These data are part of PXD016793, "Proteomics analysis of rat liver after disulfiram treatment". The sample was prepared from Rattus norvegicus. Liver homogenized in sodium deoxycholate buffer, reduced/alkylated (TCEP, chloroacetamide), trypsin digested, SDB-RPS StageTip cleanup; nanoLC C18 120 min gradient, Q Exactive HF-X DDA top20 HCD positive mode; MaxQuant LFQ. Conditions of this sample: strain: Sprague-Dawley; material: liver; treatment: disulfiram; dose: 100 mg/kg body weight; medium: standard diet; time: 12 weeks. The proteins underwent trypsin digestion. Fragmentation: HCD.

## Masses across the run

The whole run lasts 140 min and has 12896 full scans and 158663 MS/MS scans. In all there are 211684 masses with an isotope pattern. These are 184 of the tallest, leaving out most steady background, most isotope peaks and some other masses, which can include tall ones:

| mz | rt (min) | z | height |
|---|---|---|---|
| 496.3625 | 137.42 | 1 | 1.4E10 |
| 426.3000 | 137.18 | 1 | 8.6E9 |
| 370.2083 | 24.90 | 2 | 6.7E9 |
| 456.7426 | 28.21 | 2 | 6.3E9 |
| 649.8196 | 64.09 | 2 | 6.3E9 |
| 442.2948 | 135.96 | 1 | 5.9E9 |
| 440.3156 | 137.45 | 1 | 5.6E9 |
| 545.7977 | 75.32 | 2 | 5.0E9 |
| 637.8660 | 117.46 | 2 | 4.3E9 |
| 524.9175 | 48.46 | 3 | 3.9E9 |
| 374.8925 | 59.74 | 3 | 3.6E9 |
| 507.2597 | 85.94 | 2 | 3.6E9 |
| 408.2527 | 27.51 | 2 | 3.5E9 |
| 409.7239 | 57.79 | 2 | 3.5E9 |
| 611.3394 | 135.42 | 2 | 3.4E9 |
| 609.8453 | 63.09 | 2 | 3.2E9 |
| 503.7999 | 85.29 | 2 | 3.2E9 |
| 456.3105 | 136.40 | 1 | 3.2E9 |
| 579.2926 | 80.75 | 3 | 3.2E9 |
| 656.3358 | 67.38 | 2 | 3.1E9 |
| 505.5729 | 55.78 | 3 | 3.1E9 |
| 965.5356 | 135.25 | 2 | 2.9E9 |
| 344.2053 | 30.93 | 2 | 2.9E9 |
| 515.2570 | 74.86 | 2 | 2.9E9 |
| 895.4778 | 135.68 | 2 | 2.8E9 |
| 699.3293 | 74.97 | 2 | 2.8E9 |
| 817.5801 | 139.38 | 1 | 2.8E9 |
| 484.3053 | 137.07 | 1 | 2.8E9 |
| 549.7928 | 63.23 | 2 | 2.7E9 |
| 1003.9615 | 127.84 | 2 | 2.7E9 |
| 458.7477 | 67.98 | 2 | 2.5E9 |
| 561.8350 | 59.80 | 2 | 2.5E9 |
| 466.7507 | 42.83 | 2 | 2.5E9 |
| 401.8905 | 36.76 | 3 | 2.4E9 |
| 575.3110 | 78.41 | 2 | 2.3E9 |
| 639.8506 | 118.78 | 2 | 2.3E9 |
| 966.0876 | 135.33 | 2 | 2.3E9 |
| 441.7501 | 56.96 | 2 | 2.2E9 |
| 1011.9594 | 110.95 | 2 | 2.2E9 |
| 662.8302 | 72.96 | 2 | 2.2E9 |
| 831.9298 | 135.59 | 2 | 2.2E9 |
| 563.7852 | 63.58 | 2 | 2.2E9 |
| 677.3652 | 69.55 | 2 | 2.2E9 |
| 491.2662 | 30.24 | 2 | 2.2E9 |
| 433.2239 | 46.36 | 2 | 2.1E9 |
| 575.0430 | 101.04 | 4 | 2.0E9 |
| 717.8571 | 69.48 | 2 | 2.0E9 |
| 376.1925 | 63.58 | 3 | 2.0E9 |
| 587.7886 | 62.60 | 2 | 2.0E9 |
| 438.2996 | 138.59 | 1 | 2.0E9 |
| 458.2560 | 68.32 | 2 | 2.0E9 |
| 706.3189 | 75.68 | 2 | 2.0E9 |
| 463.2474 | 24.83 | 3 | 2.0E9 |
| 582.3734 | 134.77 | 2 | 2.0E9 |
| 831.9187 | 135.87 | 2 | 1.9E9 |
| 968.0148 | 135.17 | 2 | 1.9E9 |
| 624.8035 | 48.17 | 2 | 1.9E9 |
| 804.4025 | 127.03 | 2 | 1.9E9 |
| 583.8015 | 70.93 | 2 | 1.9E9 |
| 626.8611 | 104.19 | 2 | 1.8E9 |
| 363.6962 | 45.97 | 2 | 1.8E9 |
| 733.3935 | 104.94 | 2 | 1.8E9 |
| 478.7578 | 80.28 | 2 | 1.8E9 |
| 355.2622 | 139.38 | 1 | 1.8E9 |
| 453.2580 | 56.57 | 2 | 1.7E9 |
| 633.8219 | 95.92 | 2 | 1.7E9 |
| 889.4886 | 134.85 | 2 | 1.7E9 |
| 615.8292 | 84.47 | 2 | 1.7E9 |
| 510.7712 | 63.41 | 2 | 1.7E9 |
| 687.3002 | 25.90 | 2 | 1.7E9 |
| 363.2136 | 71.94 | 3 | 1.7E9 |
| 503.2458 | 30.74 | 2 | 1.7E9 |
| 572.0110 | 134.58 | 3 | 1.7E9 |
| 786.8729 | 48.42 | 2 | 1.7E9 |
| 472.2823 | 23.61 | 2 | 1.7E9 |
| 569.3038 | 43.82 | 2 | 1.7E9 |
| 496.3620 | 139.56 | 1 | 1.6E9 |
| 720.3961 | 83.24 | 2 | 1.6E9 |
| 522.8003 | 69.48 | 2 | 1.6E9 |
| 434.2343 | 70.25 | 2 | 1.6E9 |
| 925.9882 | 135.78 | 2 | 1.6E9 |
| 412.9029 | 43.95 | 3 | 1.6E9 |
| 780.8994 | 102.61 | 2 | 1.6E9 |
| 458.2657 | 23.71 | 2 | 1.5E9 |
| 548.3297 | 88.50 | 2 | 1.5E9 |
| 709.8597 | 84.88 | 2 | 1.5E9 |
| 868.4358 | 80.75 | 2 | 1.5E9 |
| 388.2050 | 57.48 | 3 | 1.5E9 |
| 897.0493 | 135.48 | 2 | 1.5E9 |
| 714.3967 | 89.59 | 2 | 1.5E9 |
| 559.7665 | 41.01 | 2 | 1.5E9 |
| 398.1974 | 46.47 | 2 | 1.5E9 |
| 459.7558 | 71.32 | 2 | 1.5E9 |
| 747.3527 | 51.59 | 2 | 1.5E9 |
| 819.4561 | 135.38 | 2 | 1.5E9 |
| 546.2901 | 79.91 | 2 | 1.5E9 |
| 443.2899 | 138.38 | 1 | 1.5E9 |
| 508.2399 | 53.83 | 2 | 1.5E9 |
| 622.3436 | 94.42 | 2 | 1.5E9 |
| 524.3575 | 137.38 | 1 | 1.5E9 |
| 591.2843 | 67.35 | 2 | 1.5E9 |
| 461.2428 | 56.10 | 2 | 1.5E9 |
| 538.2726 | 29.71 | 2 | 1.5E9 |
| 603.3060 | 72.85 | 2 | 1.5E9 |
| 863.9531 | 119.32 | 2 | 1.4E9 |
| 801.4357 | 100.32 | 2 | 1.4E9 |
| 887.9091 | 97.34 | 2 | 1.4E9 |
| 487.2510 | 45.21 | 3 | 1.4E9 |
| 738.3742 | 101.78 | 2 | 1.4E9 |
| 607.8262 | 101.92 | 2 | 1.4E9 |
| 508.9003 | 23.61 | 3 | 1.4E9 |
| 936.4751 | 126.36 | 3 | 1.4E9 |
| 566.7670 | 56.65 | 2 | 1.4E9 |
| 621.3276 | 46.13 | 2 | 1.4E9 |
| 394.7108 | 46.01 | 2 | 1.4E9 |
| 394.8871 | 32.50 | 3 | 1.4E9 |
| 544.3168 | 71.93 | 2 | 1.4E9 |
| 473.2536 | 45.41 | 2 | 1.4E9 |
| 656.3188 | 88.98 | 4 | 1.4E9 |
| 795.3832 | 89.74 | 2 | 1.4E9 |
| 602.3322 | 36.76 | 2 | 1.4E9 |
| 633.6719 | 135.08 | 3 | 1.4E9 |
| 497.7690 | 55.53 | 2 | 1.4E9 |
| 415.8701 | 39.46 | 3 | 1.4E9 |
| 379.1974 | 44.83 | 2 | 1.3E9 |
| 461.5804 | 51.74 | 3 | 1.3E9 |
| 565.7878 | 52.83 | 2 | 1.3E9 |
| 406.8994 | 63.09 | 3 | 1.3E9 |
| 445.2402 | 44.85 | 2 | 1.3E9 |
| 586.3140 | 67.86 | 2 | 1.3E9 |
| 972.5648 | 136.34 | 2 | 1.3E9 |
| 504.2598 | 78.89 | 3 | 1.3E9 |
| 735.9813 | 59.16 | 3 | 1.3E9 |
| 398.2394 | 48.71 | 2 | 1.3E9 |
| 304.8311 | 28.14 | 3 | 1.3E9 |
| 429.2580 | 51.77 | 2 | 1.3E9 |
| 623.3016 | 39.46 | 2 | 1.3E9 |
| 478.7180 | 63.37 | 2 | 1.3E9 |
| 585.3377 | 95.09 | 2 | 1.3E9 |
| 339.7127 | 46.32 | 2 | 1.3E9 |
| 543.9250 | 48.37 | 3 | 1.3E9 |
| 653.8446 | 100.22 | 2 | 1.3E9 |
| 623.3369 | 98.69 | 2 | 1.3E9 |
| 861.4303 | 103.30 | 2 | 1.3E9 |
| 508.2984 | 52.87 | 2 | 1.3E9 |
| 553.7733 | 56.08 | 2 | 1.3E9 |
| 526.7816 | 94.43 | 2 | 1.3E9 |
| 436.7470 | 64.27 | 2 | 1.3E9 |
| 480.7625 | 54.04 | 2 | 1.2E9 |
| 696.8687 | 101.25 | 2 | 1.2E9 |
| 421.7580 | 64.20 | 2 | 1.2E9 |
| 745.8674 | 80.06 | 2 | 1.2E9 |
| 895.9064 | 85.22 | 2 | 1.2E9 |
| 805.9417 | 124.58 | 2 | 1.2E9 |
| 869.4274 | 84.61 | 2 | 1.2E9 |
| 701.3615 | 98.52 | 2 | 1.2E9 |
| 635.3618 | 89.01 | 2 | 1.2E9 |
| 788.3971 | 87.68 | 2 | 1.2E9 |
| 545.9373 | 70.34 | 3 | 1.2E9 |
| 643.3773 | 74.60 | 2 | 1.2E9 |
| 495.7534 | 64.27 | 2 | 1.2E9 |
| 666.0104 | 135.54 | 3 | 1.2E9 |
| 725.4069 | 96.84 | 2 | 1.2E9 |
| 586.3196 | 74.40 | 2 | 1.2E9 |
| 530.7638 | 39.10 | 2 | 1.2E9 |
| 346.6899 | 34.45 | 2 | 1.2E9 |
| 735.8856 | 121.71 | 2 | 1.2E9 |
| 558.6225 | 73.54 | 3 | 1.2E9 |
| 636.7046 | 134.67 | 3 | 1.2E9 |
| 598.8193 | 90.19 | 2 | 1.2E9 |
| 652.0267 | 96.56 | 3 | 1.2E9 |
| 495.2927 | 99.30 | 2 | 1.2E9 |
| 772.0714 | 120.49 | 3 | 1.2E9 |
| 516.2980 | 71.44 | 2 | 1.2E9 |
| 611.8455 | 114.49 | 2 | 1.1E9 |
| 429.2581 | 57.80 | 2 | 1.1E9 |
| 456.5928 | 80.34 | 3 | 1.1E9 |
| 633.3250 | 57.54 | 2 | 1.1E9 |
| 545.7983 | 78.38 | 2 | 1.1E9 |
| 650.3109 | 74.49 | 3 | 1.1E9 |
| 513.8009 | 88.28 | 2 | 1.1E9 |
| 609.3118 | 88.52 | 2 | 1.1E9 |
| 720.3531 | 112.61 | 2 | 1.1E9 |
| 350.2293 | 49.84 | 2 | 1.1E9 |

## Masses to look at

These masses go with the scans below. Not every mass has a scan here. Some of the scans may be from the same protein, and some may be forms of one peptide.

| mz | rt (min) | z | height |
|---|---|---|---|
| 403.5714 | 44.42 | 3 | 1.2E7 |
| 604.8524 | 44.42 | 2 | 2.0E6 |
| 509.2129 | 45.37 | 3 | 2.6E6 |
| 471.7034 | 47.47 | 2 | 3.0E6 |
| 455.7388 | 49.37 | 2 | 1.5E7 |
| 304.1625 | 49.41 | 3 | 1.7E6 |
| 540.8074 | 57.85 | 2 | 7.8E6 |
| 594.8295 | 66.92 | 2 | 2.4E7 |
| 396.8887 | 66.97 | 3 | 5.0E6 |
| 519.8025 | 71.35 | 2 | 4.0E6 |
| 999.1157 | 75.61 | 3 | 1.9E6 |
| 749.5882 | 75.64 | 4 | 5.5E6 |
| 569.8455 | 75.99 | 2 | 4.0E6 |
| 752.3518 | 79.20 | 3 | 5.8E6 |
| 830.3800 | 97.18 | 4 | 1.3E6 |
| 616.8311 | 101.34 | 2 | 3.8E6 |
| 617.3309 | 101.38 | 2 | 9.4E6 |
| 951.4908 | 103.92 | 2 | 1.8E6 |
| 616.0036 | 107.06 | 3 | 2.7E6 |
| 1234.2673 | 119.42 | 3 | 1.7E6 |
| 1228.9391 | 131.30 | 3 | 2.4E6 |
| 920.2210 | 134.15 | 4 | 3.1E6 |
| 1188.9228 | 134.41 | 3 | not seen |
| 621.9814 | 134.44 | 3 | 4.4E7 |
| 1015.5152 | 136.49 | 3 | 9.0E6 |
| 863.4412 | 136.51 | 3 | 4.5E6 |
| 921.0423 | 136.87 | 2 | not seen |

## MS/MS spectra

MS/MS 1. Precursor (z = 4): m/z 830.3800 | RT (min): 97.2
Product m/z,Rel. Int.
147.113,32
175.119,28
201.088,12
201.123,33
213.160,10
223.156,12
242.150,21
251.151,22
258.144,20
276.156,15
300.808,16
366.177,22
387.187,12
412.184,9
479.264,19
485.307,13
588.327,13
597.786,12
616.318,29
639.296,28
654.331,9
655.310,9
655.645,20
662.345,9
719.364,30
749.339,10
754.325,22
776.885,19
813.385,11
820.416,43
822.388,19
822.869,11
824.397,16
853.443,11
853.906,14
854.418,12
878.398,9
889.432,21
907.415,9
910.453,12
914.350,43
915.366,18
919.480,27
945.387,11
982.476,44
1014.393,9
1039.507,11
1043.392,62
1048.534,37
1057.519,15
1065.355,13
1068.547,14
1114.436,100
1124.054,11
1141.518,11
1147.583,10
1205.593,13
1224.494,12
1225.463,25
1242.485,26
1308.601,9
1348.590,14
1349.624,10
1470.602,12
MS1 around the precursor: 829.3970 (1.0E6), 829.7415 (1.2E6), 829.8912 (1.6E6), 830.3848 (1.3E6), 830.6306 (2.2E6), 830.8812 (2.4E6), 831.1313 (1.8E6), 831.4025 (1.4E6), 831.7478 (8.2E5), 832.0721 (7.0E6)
Peaks accounted for: 147.113 is y1 | 276.156 is y2 | 639.296 is y5 | 754.325 is y6 | 914.350 is y7 | 1043.392 is y8 | 1114.436 is y9 | 1242.485 is y10 | 1470.602 is y12 | 251.151 is b2 | 366.177 is b3 | 479.264 is b4 | 616.318 is b5 | 1057.519 is b9 | 597.786 is b10 2+ | 654.331 is b11 2+ | 853.906 is b15 2+ | 889.432 is b16 2+ | 982.476 is b18 2+ | 655.310 is b18 3+ | 258.144 is y2-H2O | 387.187 is y3-H2O | 1224.494 is y10-H2O | 1225.463 is y10-NH3 | 824.397 is b7-H2O | 1039.507 is b9-H2O | 223.156 is a2 | 588.327 is a5 | 201.088 is internal-AE | 242.150 is internal-LQ | 655.645 is b18 3+ 13C
Suggested sequence: HIDIHPENTHILDGNAADLQAEC(cam)DSFEEK
Match confidence: 0.99

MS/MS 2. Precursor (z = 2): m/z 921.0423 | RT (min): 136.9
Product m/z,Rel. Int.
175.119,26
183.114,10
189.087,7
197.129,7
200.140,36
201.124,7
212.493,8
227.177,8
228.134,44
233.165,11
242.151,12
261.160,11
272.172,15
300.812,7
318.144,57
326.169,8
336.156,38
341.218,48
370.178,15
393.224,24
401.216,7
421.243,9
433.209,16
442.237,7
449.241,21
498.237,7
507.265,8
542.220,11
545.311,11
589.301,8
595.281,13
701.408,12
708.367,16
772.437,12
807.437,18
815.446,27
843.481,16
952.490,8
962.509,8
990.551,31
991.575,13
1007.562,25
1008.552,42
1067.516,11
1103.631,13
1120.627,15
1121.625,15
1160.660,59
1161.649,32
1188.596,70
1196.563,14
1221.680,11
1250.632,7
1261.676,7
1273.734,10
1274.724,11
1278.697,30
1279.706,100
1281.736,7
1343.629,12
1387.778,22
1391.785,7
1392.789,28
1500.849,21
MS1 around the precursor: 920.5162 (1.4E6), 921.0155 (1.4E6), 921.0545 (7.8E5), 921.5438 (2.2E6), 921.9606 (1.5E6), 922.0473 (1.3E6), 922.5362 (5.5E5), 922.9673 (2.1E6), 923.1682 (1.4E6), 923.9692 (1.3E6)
Peaks accounted for: 175.119 is y1 | 545.311 is y4 | 701.408 is y6 | 772.437 is y7 | 843.481 is y8 | 990.551 is y9 | 1103.631 is y10 | 1160.660 is y11 | 1273.734 is y12 | 1387.778 is y13 | 1500.849 is y14 | 228.134 is b2 | 341.218 is b3 | 200.140 is a2
Suggested sequence: NLILNLGLFAAGVWLAR
Match confidence: 0.99

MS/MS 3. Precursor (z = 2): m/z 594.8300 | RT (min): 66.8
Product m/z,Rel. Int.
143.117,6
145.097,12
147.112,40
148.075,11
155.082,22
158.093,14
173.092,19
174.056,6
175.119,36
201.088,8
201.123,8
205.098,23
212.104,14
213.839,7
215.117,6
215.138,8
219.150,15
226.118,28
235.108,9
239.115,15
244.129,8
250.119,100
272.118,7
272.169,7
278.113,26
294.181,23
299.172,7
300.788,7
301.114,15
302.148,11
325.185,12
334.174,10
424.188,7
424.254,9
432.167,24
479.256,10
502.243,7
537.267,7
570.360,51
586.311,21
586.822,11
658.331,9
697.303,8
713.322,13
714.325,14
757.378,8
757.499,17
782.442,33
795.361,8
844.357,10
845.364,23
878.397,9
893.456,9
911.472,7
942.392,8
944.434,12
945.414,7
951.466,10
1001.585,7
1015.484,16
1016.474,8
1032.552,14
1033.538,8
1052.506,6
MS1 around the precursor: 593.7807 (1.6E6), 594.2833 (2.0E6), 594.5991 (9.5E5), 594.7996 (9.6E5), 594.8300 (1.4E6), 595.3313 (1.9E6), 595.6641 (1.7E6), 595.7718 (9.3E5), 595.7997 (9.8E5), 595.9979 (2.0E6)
Peaks accounted for: 175.119 is y1 | 757.499 is y7 | 1032.552 is y9 | 432.167 is b3 | 658.331 is b5 | 479.256 is b8 2+ | 158.093 is y1-NH3 | 215.117 is y2-NH3 | 302.148 is y3-NH3 | 586.311 is p-NH3 2+
Suggested sequence: RC(cam)DIIVISGR
Match confidence: 0.98

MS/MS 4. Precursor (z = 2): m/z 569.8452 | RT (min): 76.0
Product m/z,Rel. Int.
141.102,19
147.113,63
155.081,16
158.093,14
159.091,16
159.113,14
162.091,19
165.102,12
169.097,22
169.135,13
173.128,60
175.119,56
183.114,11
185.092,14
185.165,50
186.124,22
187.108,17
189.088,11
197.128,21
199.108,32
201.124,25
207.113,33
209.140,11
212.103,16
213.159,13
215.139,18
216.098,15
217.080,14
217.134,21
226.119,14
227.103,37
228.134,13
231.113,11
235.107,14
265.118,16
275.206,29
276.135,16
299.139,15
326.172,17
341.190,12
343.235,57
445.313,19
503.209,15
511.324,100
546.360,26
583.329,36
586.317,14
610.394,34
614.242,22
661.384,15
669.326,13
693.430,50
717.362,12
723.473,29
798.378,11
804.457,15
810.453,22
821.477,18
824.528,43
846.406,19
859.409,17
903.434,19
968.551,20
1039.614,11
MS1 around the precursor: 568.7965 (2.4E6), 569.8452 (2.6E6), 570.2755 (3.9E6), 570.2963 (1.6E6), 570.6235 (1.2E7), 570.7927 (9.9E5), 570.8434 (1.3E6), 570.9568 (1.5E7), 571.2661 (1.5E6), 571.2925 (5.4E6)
Peaks accounted for: 147.113 is y1 | 343.235 is y3 | 511.324 is y5 | 610.394 is y6 | 723.473 is y7 | 824.528 is y8 | 1039.614 is y10 | 187.108 is b2 | 169.097 is b2-H2O | 159.113 is a2
Suggested sequence: VSQTLVPAPVK
Match confidence: 0.99

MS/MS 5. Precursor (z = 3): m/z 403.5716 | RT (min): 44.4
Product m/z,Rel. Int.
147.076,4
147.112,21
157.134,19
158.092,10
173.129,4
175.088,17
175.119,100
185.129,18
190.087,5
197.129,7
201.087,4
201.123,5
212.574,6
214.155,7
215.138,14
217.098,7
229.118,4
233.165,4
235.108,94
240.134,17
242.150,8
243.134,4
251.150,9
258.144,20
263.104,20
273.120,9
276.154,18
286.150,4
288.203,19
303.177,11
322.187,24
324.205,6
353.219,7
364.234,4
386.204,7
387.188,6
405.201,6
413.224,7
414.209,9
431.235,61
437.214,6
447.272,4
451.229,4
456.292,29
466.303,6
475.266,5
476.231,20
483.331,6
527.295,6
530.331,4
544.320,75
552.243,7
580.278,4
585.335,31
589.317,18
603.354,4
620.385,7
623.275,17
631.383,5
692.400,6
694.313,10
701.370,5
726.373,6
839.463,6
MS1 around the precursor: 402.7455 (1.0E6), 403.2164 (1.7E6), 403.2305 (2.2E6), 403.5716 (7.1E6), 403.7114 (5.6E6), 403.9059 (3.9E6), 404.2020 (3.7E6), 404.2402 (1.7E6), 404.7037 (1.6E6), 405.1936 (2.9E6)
Peaks accounted for: 147.112 is y1 | 276.154 is y2 | 405.201 is y3 | 476.231 is y4 | 589.317 is y5 | 726.373 is y6 | 839.463 is y7 | 483.331 is b4 | 620.385 is b5 | 258.144 is y2-H2O | 387.188 is y3-H2O | 240.134 is b2-NH3 | 353.219 is b3-NH3 | 466.303 is b4-NH3 | 233.165 is b4-H2O 2+ | 603.354 is b5-NH3
Suggested sequence: KQLLHLAEEK
Match confidence: 0.99

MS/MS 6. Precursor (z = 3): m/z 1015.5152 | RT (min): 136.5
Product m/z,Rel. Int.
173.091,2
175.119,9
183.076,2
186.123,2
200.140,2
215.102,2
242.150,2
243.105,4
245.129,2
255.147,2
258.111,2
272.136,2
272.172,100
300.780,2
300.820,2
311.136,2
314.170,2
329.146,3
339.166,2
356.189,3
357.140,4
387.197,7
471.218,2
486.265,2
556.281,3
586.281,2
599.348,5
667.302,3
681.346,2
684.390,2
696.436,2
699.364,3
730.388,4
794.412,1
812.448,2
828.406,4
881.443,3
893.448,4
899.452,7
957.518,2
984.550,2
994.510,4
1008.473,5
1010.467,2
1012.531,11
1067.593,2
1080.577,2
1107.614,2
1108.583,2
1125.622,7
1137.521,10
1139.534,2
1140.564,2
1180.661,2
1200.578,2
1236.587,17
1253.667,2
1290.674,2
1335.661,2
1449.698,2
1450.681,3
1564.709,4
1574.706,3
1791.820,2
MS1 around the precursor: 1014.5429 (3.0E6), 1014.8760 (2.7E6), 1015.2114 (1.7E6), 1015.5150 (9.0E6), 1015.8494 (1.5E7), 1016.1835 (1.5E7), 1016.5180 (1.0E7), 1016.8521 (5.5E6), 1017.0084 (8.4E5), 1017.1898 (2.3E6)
Peaks accounted for: 175.119 is y1 | 272.172 is y2 | 387.197 is y3 | 486.265 is y4 | 599.348 is y5 | 730.388 is y6 | 893.448 is y7 | 1008.473 is y8 | 1137.521 is y9 | 1236.587 is y10 | 1335.661 is y11 | 1449.698 is y12 | 329.146 is b3 | 586.281 is b5 | 699.364 is b6 | 828.406 is b7 | 1012.531 is b9 | 1253.667 is b11 | 255.147 is y2-NH3 | 183.076 is b2-H2O | 311.136 is b3-H2O | 994.510 is b9-H2O | 1108.583 is b10-NH3 | 173.091 is a2 | 215.102 is internal-VD | 242.150 is internal-IQ | 245.129 is internal-ML | 314.170 is internal-LEA | 356.189 is internal-IQN | 471.218 is internal-QNLD
Suggested sequence: EAQKELEALIQNLDNVVEDYMLVDPR
Match confidence: 0.99

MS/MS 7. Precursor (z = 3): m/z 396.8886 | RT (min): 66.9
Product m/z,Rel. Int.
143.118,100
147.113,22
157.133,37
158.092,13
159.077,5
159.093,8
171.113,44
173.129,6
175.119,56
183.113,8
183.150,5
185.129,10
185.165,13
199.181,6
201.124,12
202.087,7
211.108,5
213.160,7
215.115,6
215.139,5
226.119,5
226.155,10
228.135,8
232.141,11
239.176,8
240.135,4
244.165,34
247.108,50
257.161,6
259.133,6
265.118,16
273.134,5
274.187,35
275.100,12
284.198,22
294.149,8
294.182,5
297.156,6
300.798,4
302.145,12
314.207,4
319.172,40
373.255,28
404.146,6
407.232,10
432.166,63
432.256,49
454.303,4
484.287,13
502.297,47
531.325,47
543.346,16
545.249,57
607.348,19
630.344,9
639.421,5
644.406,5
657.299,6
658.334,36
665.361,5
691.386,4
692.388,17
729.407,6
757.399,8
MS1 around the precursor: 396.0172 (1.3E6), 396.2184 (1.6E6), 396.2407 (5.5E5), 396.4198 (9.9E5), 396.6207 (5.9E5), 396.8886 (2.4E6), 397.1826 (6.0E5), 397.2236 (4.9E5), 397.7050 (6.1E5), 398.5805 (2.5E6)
The same neutral mass as scan 3, at another charge and at about the same time. Shared peaks include that scan's b3, b5 and y1.
Peaks accounted for: 175.119 is y1 | 232.141 is y2 | 319.172 is y3 | 432.256 is y4 | 531.325 is y5 | 644.406 is y6 | 432.166 is b3 | 545.249 is b4 | 658.334 is b5 | 757.399 is b6 | 158.092 is y1-NH3 | 215.115 is y2-NH3 | 302.145 is y3-NH3 | 257.161 is y5-H2O 2+ | 729.407 is a6
Suggested sequence: RC(cam)DIIVISGR
Match confidence: 0.99

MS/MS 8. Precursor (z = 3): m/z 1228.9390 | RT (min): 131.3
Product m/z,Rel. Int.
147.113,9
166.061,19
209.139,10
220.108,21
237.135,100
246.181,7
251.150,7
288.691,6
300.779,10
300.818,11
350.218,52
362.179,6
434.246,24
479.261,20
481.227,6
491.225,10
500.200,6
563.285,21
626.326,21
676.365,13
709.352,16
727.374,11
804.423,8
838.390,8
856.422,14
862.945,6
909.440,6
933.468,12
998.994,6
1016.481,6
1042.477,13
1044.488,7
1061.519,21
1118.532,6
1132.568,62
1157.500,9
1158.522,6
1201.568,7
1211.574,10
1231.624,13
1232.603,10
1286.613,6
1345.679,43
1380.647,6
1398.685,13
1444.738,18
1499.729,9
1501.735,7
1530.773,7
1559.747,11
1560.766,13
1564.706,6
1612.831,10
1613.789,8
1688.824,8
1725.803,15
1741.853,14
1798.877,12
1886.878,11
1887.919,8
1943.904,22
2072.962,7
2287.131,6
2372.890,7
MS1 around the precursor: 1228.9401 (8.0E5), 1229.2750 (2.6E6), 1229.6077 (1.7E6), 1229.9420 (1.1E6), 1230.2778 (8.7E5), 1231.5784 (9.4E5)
Peaks accounted for: 147.113 is y1 | 246.181 is y2 | 434.246 is y4 | 563.285 is y5 | 676.365 is y6 | 804.423 is y7 | 933.468 is y8 | 1061.519 is y9 | 1132.568 is y10 | 1231.624 is y11 | 1345.679 is y12 | 1444.738 is y13 | 1559.747 is y14 | 1688.824 is y15 | 1943.904 is y18 | 2072.962 is y19 | 2287.131 is y21 | 237.135 is b2 | 350.218 is b3 | 479.261 is b4 | 626.326 is b5 | 727.374 is b6 | 856.422 is b7 | 1042.477 is b9 | 1157.500 is b10 | 1398.685 is b12 | 1499.729 is b13 | 1612.831 is b14 | 1741.853 is b15 | 1798.877 is b16 | 998.994 is b18 2+ | 1044.488 is y9-NH3 | 209.139 is a2 | 251.150 is internal-HI
Suggested sequence: VHIEFTEGEDKITLEGPTEDVNVAQEQIEGMVK
Match confidence: 0.99

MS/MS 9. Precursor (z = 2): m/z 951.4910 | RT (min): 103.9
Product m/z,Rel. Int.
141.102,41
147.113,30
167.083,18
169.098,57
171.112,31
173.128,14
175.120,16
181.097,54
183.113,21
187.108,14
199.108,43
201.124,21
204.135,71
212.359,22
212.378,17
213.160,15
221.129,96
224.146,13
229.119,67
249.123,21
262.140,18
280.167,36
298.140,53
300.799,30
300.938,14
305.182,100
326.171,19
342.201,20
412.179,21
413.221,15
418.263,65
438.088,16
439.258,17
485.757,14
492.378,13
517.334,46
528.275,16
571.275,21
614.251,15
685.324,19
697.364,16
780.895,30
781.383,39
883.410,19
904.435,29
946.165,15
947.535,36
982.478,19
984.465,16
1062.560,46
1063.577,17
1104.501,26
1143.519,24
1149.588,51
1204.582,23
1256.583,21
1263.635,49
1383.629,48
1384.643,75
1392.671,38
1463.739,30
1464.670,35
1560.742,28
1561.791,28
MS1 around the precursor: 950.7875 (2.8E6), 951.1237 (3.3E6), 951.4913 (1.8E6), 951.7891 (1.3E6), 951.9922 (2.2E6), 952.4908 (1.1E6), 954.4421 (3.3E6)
Peaks accounted for: 147.113 is y1 | 204.135 is y2 | 305.182 is y3 | 418.263 is y4 | 517.334 is y5 | 947.535 is y9 | 1062.560 is y10 | 1149.588 is y11 | 1263.635 is y12 | 1392.671 is y13 | 1463.739 is y14 | 780.895 is y15 2+ | 229.119 is b2 | 342.201 is b3 | 439.258 is b4 | 187.108 is y2-NH3 | 201.124 is a2 | 298.140 is internal-PAE | 326.171 is internal-DLP | 412.179 is internal-PAEN
Suggested sequence: IDLPAENSN(deam)SETIVITGK
Match confidence: 0.98

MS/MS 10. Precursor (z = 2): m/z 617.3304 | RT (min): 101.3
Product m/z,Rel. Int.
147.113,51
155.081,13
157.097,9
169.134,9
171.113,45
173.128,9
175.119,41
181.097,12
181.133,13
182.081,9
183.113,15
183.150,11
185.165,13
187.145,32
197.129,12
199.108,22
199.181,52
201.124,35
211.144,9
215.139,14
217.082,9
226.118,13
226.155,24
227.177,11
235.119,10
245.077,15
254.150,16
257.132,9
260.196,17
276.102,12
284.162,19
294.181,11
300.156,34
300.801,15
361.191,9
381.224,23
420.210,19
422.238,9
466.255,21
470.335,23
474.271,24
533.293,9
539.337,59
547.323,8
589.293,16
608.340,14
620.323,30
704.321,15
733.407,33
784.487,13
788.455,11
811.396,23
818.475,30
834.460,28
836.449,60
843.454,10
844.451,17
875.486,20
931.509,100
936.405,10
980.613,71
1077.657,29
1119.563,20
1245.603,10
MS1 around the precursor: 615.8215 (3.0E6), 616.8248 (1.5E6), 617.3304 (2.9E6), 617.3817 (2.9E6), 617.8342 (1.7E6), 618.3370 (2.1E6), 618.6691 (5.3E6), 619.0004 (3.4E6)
Peaks accounted for: 147.113 is y1 | 420.210 is y4 | 620.323 is y6 | 733.407 is y7 | 834.460 is y8 | 931.509 is y9 | 466.255 is y9 2+ | 1119.563 is y11 | 171.113 is b2
Suggested sequence: IGMPTLLSSGEK at M+1
Match confidence: 0.98

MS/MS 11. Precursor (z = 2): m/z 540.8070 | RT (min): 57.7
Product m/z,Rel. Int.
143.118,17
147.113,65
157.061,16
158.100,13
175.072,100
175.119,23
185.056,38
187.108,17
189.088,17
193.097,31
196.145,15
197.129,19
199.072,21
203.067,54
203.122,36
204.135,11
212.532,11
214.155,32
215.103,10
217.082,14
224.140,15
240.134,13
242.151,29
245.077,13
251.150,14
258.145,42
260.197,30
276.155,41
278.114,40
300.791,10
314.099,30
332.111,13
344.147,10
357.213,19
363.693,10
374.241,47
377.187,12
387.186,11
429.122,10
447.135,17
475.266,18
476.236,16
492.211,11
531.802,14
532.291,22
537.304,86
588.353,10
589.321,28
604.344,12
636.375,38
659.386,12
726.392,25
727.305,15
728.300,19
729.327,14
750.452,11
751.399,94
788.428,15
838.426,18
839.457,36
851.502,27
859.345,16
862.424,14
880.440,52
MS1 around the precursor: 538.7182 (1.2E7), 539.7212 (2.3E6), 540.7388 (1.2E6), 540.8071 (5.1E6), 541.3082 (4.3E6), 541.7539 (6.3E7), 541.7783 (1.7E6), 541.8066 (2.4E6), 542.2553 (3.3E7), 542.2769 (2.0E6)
Against scan 5, this peptide measures about 128.09 Da lighter. Shared peaks include that scan's y1, y2, y4, y5 and y7.
Peaks accounted for: 147.113 is y1 | 276.155 is y2 | 476.236 is y4 | 589.321 is y5 | 363.693 is y6 2+ | 839.457 is y7 | 242.151 is b2 | 258.145 is y2-H2O | 387.186 is y3-H2O | 224.140 is b2-H2O | 475.266 is b4-NH3 | 588.353 is b5-NH3 | 659.386 is b6-NH3 | 788.428 is b7-NH3 | 214.155 is a2 | 531.802 is p-H2O 2+ | 532.291 is p-NH3 2+
Suggested sequence: QLLHLAEEK
Match confidence: 0.99
Likely interfering peptide: DSEDVYNLK (2+, m/z 541.75): 203.067 is b2 | 260.197 is y2 | 332.111 is b3 | 374.241 is y3 | 447.135 is b4 | 537.304 is y4 | 636.375 is y5 | 751.399 is y6 | 880.440 is y7

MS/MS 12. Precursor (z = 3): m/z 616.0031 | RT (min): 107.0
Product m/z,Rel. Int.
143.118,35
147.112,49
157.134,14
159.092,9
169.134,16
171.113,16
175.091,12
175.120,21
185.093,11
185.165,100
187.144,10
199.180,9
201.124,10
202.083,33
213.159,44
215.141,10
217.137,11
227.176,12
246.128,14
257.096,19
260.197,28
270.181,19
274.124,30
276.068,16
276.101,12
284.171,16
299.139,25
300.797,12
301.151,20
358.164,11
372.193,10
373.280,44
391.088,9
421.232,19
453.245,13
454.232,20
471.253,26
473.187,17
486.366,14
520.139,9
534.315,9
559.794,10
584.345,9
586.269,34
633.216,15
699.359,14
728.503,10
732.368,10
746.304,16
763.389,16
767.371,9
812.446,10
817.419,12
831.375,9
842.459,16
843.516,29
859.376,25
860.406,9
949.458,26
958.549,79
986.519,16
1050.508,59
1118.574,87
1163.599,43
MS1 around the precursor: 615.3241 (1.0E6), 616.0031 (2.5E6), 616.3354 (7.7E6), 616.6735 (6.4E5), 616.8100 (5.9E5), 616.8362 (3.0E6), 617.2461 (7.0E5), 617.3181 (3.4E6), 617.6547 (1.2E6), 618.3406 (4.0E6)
Peaks accounted for: 147.112 is y1 | 284.171 is y2 | 421.232 is y3 | 534.315 is y4 | 763.389 is y6 | 949.458 is y7 | 1050.508 is y8 | 1163.599 is y9 | 732.368 is y12 2+ | 817.419 is y14 2+ | 213.159 is b2 | 270.181 is b3 | 584.345 is b6 | 185.165 is a2 | 301.151 is internal-SNV | 159.092 is imm(W)
Suggested sequence: VLGISNVITWNDIHHK
Match confidence: 0.99

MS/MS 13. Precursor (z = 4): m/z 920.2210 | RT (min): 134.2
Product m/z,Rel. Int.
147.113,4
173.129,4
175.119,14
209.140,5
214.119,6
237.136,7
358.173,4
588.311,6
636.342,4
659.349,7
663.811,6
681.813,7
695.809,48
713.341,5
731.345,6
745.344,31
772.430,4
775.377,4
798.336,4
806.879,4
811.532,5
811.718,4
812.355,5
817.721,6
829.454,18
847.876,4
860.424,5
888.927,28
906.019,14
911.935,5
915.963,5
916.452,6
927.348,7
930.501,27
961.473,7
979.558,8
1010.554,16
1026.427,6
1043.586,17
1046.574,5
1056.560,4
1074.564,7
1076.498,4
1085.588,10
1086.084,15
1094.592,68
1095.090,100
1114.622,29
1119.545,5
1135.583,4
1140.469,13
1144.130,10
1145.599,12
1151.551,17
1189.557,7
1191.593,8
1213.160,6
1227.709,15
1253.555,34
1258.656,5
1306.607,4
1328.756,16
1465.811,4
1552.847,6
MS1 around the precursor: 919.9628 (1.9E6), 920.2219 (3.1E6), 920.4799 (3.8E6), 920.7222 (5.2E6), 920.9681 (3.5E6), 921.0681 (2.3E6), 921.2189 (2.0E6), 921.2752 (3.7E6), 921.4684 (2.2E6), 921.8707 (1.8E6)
Peaks accounted for: 175.119 is y1 | 588.311 is y5 | 659.349 is y6 | 772.430 is y7 | 829.454 is y8 | 930.501 is y9 | 1043.586 is y10 | 1114.622 is y11 | 1227.709 is y12 | 1328.756 is y13 | 1465.811 is y14 | 1552.847 is y15 | 1010.554 is y19 2+ | 1094.592 is y21 2+ | 1144.130 is y22 2+ | 1026.427 is b8 | 1140.469 is b9 | 1253.555 is b10 | 695.809 is b11 2+ | 745.344 is b12 2+ | 916.452 is b24 3+ | 1085.588 is y21-H2O 2+ | 1086.084 is y21-NH3 2+ | 1189.557 is b10-CH4SO | 209.140 is internal-HV-CO | 214.119 is internal-VN | 237.136 is internal-HV | 1095.090 is y21 2+ 13C
Suggested sequence: KM(ox)MDEFEVNIHVPAPELQSHTIAITGLAANLDR at M+1
Match confidence: 0.50
Could also be: KMM(ox)DEFEVNIHVPAPELQSHTIAITGLAANLDR at M+1 (prob. 0.50)

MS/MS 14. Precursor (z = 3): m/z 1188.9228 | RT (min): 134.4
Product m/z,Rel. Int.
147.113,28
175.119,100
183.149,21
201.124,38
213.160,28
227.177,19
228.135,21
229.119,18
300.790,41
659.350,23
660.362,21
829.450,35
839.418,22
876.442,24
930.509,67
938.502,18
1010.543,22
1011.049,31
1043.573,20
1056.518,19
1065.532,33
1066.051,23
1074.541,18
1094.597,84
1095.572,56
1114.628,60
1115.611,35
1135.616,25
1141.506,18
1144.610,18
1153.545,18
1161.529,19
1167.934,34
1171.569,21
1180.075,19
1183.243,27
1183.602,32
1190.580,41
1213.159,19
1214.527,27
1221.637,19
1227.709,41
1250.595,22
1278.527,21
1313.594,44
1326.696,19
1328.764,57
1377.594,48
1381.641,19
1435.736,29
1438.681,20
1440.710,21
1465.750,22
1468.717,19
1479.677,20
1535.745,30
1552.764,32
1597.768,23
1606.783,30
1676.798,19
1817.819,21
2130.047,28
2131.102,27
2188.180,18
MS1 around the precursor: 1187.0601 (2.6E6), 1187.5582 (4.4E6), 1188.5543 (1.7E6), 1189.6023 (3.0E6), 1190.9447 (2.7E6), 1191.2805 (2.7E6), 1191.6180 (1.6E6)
Peaks accounted for: 175.119 is y1 | 659.350 is y6 | 829.450 is y8 | 930.509 is y9 | 1043.573 is y10 | 1114.628 is y11 | 1227.709 is y12 | 1328.764 is y13 | 1010.543 is y19 2+ | 2188.180 is y21 | 1094.597 is y21 2+ | 1278.527 is b10 | 1377.594 is b11 | 1135.616 is y22-NH3 2+ | 1313.594 is b11-CH4SO | 1183.243 is p-NH3 3+ | 1011.049 is y19 2+ 13C
Suggested sequence: M(ox)M(ox)DEFEVNIHVPAPELQSHTIAITGLAANLDR
Match confidence: 0.90

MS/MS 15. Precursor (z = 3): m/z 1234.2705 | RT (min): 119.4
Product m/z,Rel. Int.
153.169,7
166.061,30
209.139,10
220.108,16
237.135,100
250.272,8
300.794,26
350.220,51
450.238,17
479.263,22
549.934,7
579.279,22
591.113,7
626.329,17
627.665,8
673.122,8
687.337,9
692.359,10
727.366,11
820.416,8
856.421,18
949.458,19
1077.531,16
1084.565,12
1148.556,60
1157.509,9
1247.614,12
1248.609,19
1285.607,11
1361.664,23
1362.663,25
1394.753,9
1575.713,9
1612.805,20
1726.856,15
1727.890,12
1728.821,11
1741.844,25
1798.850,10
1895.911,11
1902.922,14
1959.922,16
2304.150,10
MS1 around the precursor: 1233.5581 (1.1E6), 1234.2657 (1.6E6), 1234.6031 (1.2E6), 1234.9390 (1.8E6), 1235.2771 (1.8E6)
Against scan 8, this peptide measures about 15.99 Da heavier. Shared peaks include that scan's b4, b5, b6, b7, b10, b14, b15 and b16. Shifted by that mass: scan 8's y4 to 450.238, y5 to 579.279, y6 to 692.359, y7 to 820.416, y8 to 949.458.
Peaks accounted for: 450.238 is y4 | 579.279 is y5 | 692.359 is y6 | 820.416 is y7 | 949.458 is y8 | 1077.531 is y9 | 1148.556 is y10 | 1247.614 is y11 | 1361.664 is y12 | 1902.922 is y17 | 1959.922 is y18 | 237.135 is b2 | 350.220 is b3 | 479.263 is b4 | 626.329 is b5 | 727.366 is b6 | 856.421 is b7 | 1157.509 is b10 | 1285.607 is b11 | 1612.805 is b14 | 1741.844 is b15 | 1798.850 is b16 | 1895.911 is b17 | 1084.565 is y10-CH4SO | 209.139 is a2 | 1362.663 is y12 13C
Suggested sequence: VHIEFTEGEDKITLEGPTEDVNVAQEQIEGM(ox)VK
Match confidence: 0.99

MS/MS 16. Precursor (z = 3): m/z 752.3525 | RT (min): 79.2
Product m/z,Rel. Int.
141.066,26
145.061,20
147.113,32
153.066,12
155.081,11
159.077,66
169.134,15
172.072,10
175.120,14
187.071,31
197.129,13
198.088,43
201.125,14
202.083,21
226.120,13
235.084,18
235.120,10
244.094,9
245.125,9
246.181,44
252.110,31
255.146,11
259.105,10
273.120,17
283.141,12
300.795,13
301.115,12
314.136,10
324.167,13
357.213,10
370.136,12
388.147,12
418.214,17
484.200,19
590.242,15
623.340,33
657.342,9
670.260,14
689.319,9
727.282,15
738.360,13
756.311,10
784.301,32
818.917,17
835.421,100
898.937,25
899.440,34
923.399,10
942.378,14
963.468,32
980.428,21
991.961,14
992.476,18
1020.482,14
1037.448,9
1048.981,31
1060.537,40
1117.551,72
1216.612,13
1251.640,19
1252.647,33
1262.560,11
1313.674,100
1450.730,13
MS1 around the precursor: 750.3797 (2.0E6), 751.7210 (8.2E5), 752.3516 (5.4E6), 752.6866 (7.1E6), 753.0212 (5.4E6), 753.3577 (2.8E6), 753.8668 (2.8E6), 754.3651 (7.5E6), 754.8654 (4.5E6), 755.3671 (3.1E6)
Peaks accounted for: 147.113 is y1 | 246.181 is y2 | 623.340 is y5 | 738.360 is y6 | 835.421 is y7 | 418.214 is y7 2+ | 963.468 is y9 | 1060.537 is y10 | 1117.551 is y11 | 1216.612 is y12 | 1313.674 is y13 | 657.342 is y13 2+ | 1450.730 is y14 | 818.917 is y16 2+ | 898.937 is y17 2+ | 991.961 is y19 2+ | 1020.482 is y20 2+ | 1048.981 is y21 2+ | 159.077 is b2 | 273.120 is b4 | 942.378 is b10 | 357.213 is y3-H2O | 141.066 is b2-H2O | 198.088 is b3-H2O | 245.125 is a4 | 145.061 is internal-SG | 155.081 is internal-GP | 169.134 is internal-PV-CO | 172.072 is internal-GGG | 187.071 is internal-GE | 197.129 is internal-PV | 202.083 is internal-SGG | 226.120 is internal-PGA | 235.120 is internal-HP | 244.094 is internal-GGE | 259.105 is internal-SGGG | 283.141 is internal-GPGA | 301.115 is internal-GGGE | 314.136 is internal-PDT | 324.167 is internal-SVH | 484.200 is internal-C(cam)SVH | 590.242 is internal-PDTFE | 689.319 is internal-PDTFEV | 899.440 is y17 2+ 13C
Suggested sequence: ASGGGEC(cam)SVHPVGPGAPDTFEVK
Match confidence: 0.99

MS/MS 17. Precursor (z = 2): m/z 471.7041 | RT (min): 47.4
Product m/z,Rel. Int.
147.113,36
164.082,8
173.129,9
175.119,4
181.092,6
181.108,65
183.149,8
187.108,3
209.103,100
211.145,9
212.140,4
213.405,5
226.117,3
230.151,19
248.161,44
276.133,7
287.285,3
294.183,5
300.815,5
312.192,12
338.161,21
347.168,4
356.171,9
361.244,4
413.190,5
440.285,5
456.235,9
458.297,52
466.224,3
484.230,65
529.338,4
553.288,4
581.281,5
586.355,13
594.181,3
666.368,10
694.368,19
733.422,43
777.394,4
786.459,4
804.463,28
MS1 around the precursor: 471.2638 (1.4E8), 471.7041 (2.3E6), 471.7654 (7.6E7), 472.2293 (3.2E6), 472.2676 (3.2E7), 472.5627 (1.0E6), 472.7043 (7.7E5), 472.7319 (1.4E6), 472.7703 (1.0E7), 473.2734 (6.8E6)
Peaks accounted for: -
Suggested sequence: unknown
Part of the spectrum fits: HAFGAPLTK (2+, m/z 471.26): 147.113 is y1 | 209.103 is b2 | 248.161 is y2 | 356.171 is b3 | 361.244 is y3 | 458.297 is y4 | 484.230 is b5 | 529.338 is y5 | 581.281 is b6 | 586.355 is y6 | 694.368 is b7 | 733.422 is y7 | 804.463 is y8

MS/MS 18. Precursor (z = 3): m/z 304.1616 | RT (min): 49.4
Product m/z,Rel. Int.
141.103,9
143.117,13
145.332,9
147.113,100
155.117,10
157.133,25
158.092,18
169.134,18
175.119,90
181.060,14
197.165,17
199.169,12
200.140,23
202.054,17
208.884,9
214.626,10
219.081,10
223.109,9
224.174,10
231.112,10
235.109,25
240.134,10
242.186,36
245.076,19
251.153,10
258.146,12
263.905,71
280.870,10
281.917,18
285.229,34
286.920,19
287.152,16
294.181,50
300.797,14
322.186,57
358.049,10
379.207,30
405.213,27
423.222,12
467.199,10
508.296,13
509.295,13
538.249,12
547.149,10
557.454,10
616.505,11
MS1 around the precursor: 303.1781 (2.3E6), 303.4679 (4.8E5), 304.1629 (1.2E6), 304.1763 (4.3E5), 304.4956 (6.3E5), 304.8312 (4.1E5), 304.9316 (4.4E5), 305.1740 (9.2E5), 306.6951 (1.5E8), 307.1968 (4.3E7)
Peaks accounted for: 147.113 is y1 | 294.181 is y2 | 423.222 is y3 | 538.249 is y4 | 242.186 is b2 | 405.213 is y3-H2O | 224.174 is b2-H2O
Suggested sequence: KIMDEFK
Match confidence: 0.98

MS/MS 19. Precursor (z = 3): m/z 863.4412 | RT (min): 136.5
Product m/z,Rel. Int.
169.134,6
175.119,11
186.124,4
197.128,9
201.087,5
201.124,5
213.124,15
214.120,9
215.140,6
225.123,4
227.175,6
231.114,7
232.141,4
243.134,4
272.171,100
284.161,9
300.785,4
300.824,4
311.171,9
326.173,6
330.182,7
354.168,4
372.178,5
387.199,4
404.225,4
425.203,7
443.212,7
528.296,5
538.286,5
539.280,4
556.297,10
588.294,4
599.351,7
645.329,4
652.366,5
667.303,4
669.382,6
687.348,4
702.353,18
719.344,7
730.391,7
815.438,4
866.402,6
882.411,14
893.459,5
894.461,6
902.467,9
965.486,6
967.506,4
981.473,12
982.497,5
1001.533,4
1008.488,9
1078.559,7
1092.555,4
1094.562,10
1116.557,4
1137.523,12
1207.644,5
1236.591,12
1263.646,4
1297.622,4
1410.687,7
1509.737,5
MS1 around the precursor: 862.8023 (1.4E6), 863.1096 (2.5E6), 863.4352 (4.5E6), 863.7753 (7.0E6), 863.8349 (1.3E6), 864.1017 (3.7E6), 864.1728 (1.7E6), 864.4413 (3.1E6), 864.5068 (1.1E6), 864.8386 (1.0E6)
Compared with scan 6, the neutral mass is about 456.22 Da lighter. Shared peaks include scan 6's y2, y3, y5, y6, y7, y8, y9 and y10. Moved by the same mass: scan 6's b7 to 372.178 (b3 here), b9 to 556.297 (b5 here).
Peaks accounted for: 175.119 is y1 | 272.171 is y2 | 387.199 is y3 | 599.351 is y5 | 730.391 is y6 | 893.459 is y7 | 1008.488 is y8 | 1137.523 is y9 | 1236.591 is y10 | 243.134 is b2 | 372.178 is b3 | 443.212 is b4 | 556.297 is b5 | 669.382 is b6 | 225.123 is b2-H2O | 354.168 is b3-H2O | 425.203 is b4-H2O | 538.286 is b5-H2O | 894.461 is b8-NH3 | 215.140 is a2 | 186.124 is internal-NV-CO | 201.087 is internal-EA | 214.120 is internal-NV | 227.175 is internal-LI
Suggested sequence: ELEALIQNLDNVVEDYMLVDPR
Match confidence: 0.90

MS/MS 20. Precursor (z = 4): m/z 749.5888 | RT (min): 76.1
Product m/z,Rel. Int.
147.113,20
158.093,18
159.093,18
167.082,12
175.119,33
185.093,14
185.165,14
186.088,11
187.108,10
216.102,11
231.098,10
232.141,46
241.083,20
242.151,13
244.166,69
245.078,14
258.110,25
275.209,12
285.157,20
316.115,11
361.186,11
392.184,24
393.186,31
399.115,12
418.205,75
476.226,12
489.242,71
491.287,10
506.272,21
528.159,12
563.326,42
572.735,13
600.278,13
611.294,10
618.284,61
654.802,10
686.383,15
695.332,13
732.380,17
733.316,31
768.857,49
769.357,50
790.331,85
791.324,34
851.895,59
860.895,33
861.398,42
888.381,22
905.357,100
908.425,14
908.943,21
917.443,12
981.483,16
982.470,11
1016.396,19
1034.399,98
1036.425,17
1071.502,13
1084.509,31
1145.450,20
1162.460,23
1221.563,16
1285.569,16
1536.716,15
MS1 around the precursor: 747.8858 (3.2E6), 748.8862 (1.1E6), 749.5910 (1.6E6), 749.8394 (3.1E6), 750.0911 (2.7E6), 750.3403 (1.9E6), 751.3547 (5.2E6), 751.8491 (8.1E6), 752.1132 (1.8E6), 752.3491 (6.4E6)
Peaks accounted for: 175.119 is y1 | 232.141 is y2 | 361.186 is y3 | 418.205 is y4 | 489.242 is y5 | 618.284 is y6 | 733.316 is y7 | 790.331 is y8 | 905.357 is y9 | 1034.399 is y10 | 1162.460 is y11 | 888.381 is b7 | 1084.509 is b9 | 1221.563 is b10 | 611.294 is b10 2+ | 654.802 is b11 2+ | 1536.716 is b13 | 768.857 is b13 2+ | 860.895 is b15 2+ | 917.443 is b16 2+ | 981.483 is b17 2+ | 158.093 is y1-NH3 | 600.278 is y6-H2O | 1016.396 is y10-H2O | 1145.450 is y11-NH3 | 572.735 is y11-H2O 2+ | 695.332 is b12-H2O 2+ | 851.895 is b15-H2O 2+ | 908.425 is b16-H2O 2+ | 908.943 is b16-NH3 2+ | 167.082 is internal-PS-H2O | 185.093 is internal-PS | 187.108 is internal-SV | 242.151 is internal-IQ | 245.078 is internal-EN(deam) | 258.110 is internal-QE | 316.115 is internal-DEA | 769.357 is b13 2+ 13C | 861.398 is b15 2+ 13C
Suggested sequence: FPDREENPVHSVEPSIQEN(deam)GDEAGEGR
Match confidence: 0.99

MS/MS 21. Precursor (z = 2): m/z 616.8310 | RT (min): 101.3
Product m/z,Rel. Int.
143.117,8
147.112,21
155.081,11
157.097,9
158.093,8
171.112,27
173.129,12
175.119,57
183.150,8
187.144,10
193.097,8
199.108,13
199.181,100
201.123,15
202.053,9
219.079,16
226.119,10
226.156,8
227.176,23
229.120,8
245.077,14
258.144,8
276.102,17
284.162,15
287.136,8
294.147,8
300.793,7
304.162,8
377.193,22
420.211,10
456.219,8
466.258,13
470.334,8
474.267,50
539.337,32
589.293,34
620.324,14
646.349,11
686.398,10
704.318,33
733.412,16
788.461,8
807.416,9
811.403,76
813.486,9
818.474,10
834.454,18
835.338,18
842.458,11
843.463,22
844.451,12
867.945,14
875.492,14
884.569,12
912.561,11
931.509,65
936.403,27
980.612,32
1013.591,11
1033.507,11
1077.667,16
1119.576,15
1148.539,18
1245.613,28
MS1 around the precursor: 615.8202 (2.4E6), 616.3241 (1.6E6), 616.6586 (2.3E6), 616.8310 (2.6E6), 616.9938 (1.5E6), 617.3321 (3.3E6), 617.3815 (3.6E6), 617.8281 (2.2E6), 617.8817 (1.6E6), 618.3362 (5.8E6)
Peaks accounted for: 147.112 is y1 | 420.211 is y4 | 620.324 is y6 | 733.412 is y7 | 834.454 is y8 | 931.509 is y9 | 466.258 is y9 2+ | 1119.576 is y11 | 171.112 is b2 | 258.144 is y2-H2O | 143.117 is a2
Suggested sequence: IGMPTLLSSGEK
Match confidence: 0.99

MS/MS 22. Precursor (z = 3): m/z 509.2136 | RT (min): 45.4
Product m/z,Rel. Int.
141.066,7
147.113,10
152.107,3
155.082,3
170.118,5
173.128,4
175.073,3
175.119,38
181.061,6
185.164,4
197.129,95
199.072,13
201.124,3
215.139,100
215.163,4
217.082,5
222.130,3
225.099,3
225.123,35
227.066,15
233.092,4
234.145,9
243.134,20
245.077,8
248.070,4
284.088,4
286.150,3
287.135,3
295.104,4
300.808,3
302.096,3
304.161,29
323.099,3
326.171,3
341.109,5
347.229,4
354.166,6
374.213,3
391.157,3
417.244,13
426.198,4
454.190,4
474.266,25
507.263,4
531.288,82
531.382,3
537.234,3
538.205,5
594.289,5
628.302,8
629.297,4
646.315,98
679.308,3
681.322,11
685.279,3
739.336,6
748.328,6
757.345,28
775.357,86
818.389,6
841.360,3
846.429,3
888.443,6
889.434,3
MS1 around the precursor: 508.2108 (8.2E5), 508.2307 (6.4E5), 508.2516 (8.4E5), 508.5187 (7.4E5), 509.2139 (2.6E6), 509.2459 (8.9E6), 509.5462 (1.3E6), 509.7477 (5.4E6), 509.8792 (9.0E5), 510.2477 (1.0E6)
Peaks accounted for: 147.113 is y1 | 234.145 is y2 | 347.229 is y3 | 507.263 is y4 | 594.289 is y5 | 681.322 is y6 | 841.360 is y7 | 538.205 is b4 | 685.279 is b5 | 391.157 is b3-H2O
Suggested sequence: C(pyrocam)KHEFC(cam)SSC(cam)ISK
Match confidence: 0.40

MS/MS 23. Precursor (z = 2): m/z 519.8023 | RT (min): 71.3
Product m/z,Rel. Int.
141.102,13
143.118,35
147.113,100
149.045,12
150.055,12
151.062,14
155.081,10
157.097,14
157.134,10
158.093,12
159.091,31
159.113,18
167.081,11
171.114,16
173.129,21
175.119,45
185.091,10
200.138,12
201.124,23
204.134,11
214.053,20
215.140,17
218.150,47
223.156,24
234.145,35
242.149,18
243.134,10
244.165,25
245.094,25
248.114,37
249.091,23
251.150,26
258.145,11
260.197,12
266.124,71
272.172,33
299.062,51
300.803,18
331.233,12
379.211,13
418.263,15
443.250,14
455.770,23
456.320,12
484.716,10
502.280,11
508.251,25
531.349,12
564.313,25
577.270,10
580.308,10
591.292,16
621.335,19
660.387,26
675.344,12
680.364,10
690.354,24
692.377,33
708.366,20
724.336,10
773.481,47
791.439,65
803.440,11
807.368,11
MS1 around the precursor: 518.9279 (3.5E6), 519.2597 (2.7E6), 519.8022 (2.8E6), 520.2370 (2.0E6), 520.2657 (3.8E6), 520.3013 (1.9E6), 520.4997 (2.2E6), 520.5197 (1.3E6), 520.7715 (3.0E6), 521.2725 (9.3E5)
Peaks accounted for: 147.113 is y1 | 218.150 is y2 | 331.233 is y3 | 418.263 is y4 | 531.349 is y5 | 660.387 is y6 | 773.481 is y7 | 455.770 is y8 2+ | 266.124 is b3 | 379.211 is b4 | 508.251 is b5 | 621.335 is b6 | 708.366 is b7 | 200.138 is y2-H2O | 201.124 is y2-NH3 | 248.114 is b3-H2O | 690.354 is b7-H2O | 803.440 is b8-H2O | 443.250 is internal-LELS
Suggested sequence: GAHLELSLAK
Match confidence: 0.99

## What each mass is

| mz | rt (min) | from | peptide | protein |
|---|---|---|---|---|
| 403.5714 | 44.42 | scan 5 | KQLLHLAEEK | Hdlbp |
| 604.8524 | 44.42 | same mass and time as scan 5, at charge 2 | KQLLHLAEEK | Hdlbp |
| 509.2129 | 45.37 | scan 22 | C(pyrocam)KHEFC(cam)SSC(cam)ISK (only a guess) | Dtx3l, if the peptide is right |
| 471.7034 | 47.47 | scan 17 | unknown | - |
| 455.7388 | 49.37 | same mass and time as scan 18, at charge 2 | KIMDEFK | Hdlbp |
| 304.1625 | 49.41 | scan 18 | KIMDEFK | Hdlbp |
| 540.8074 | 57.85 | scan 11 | QLLHLAEEK | Hdlbp |
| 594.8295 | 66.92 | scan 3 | RC(cam)DIIVISGR | Hdlbp |
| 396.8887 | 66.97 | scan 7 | RC(cam)DIIVISGR | Hdlbp |
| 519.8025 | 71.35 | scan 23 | GAHLELSLAK | Hdlbp |
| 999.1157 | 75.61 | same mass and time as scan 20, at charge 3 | FPDREENPVHSVEPSIQEN(deam)GDEAGEGR | Hdlbp |
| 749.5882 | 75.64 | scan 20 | FPDREENPVHSVEPSIQEN(deam)GDEAGEGR | Hdlbp |
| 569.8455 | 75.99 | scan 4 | VSQTLVPAPVK | Dtx3l |
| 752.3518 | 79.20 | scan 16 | ASGGGEC(cam)SVHPVGPGAPDTFEVK | Dtx3l |
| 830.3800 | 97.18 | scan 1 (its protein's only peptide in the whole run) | HIDIHPENTHILDGNAADLQAEC(cam)DSFEEK | Gnpda1 (rests on one peptide) |
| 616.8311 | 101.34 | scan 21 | IGMPTLLSSGEK | Dtx3l |
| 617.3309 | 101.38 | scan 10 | IGMPTLLSSGEK at M+1 | Dtx3l |
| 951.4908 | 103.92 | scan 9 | IDLPAENSN(deam)SETIVITGK | Hdlbp |
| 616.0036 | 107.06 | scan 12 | VLGISNVITWNDIHHK | Dtx3l |
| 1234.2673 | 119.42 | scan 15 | VHIEFTEGEDKITLEGPTEDVNVAQEQIEGM(ox)VK | Hdlbp |
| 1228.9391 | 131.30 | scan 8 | VHIEFTEGEDKITLEGPTEDVNVAQEQIEGMVK | Hdlbp |
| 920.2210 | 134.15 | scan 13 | KM(ox)MDEFEVNIHVPAPELQSHTIAITGLAANLDR at M+1 (site uncertain) | Hdlbp |
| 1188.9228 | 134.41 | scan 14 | M(ox)M(ox)DEFEVNIHVPAPELQSHTIAITGLAANLDR | Hdlbp |
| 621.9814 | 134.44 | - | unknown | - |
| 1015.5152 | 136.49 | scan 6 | EAQKELEALIQNLDNVVEDYMLVDPR | Hdlbp |
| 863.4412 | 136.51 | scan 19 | ELEALIQNLDNVVEDYMLVDPR | Hdlbp |
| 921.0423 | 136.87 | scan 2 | NLILNLGLFAAGVWLAR | Tomm6 |

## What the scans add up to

- Scans 3, 5, 6, 7, 8, 9, 11, 13, 14, 15, 18, 19, 20 and 23: 12 peptides of Vigilin (Hdlbp, Q9Z1A6). These scans cover residues 112-121, 397-429, 615-632, 714-723, 785-810, 909-935, 947-956, 997-1029 and 1152-1158 of its 1268 residues.
- Scans 4, 10, 12, 16 and 21: 4 peptides of E3 ubiquitin-protein ligase (Dtx3l, D3Z8X6). These scans cover residues 87-109, 406-416, 571-582 and 757-772 of its 803 residues. Scan 22 may belong here too.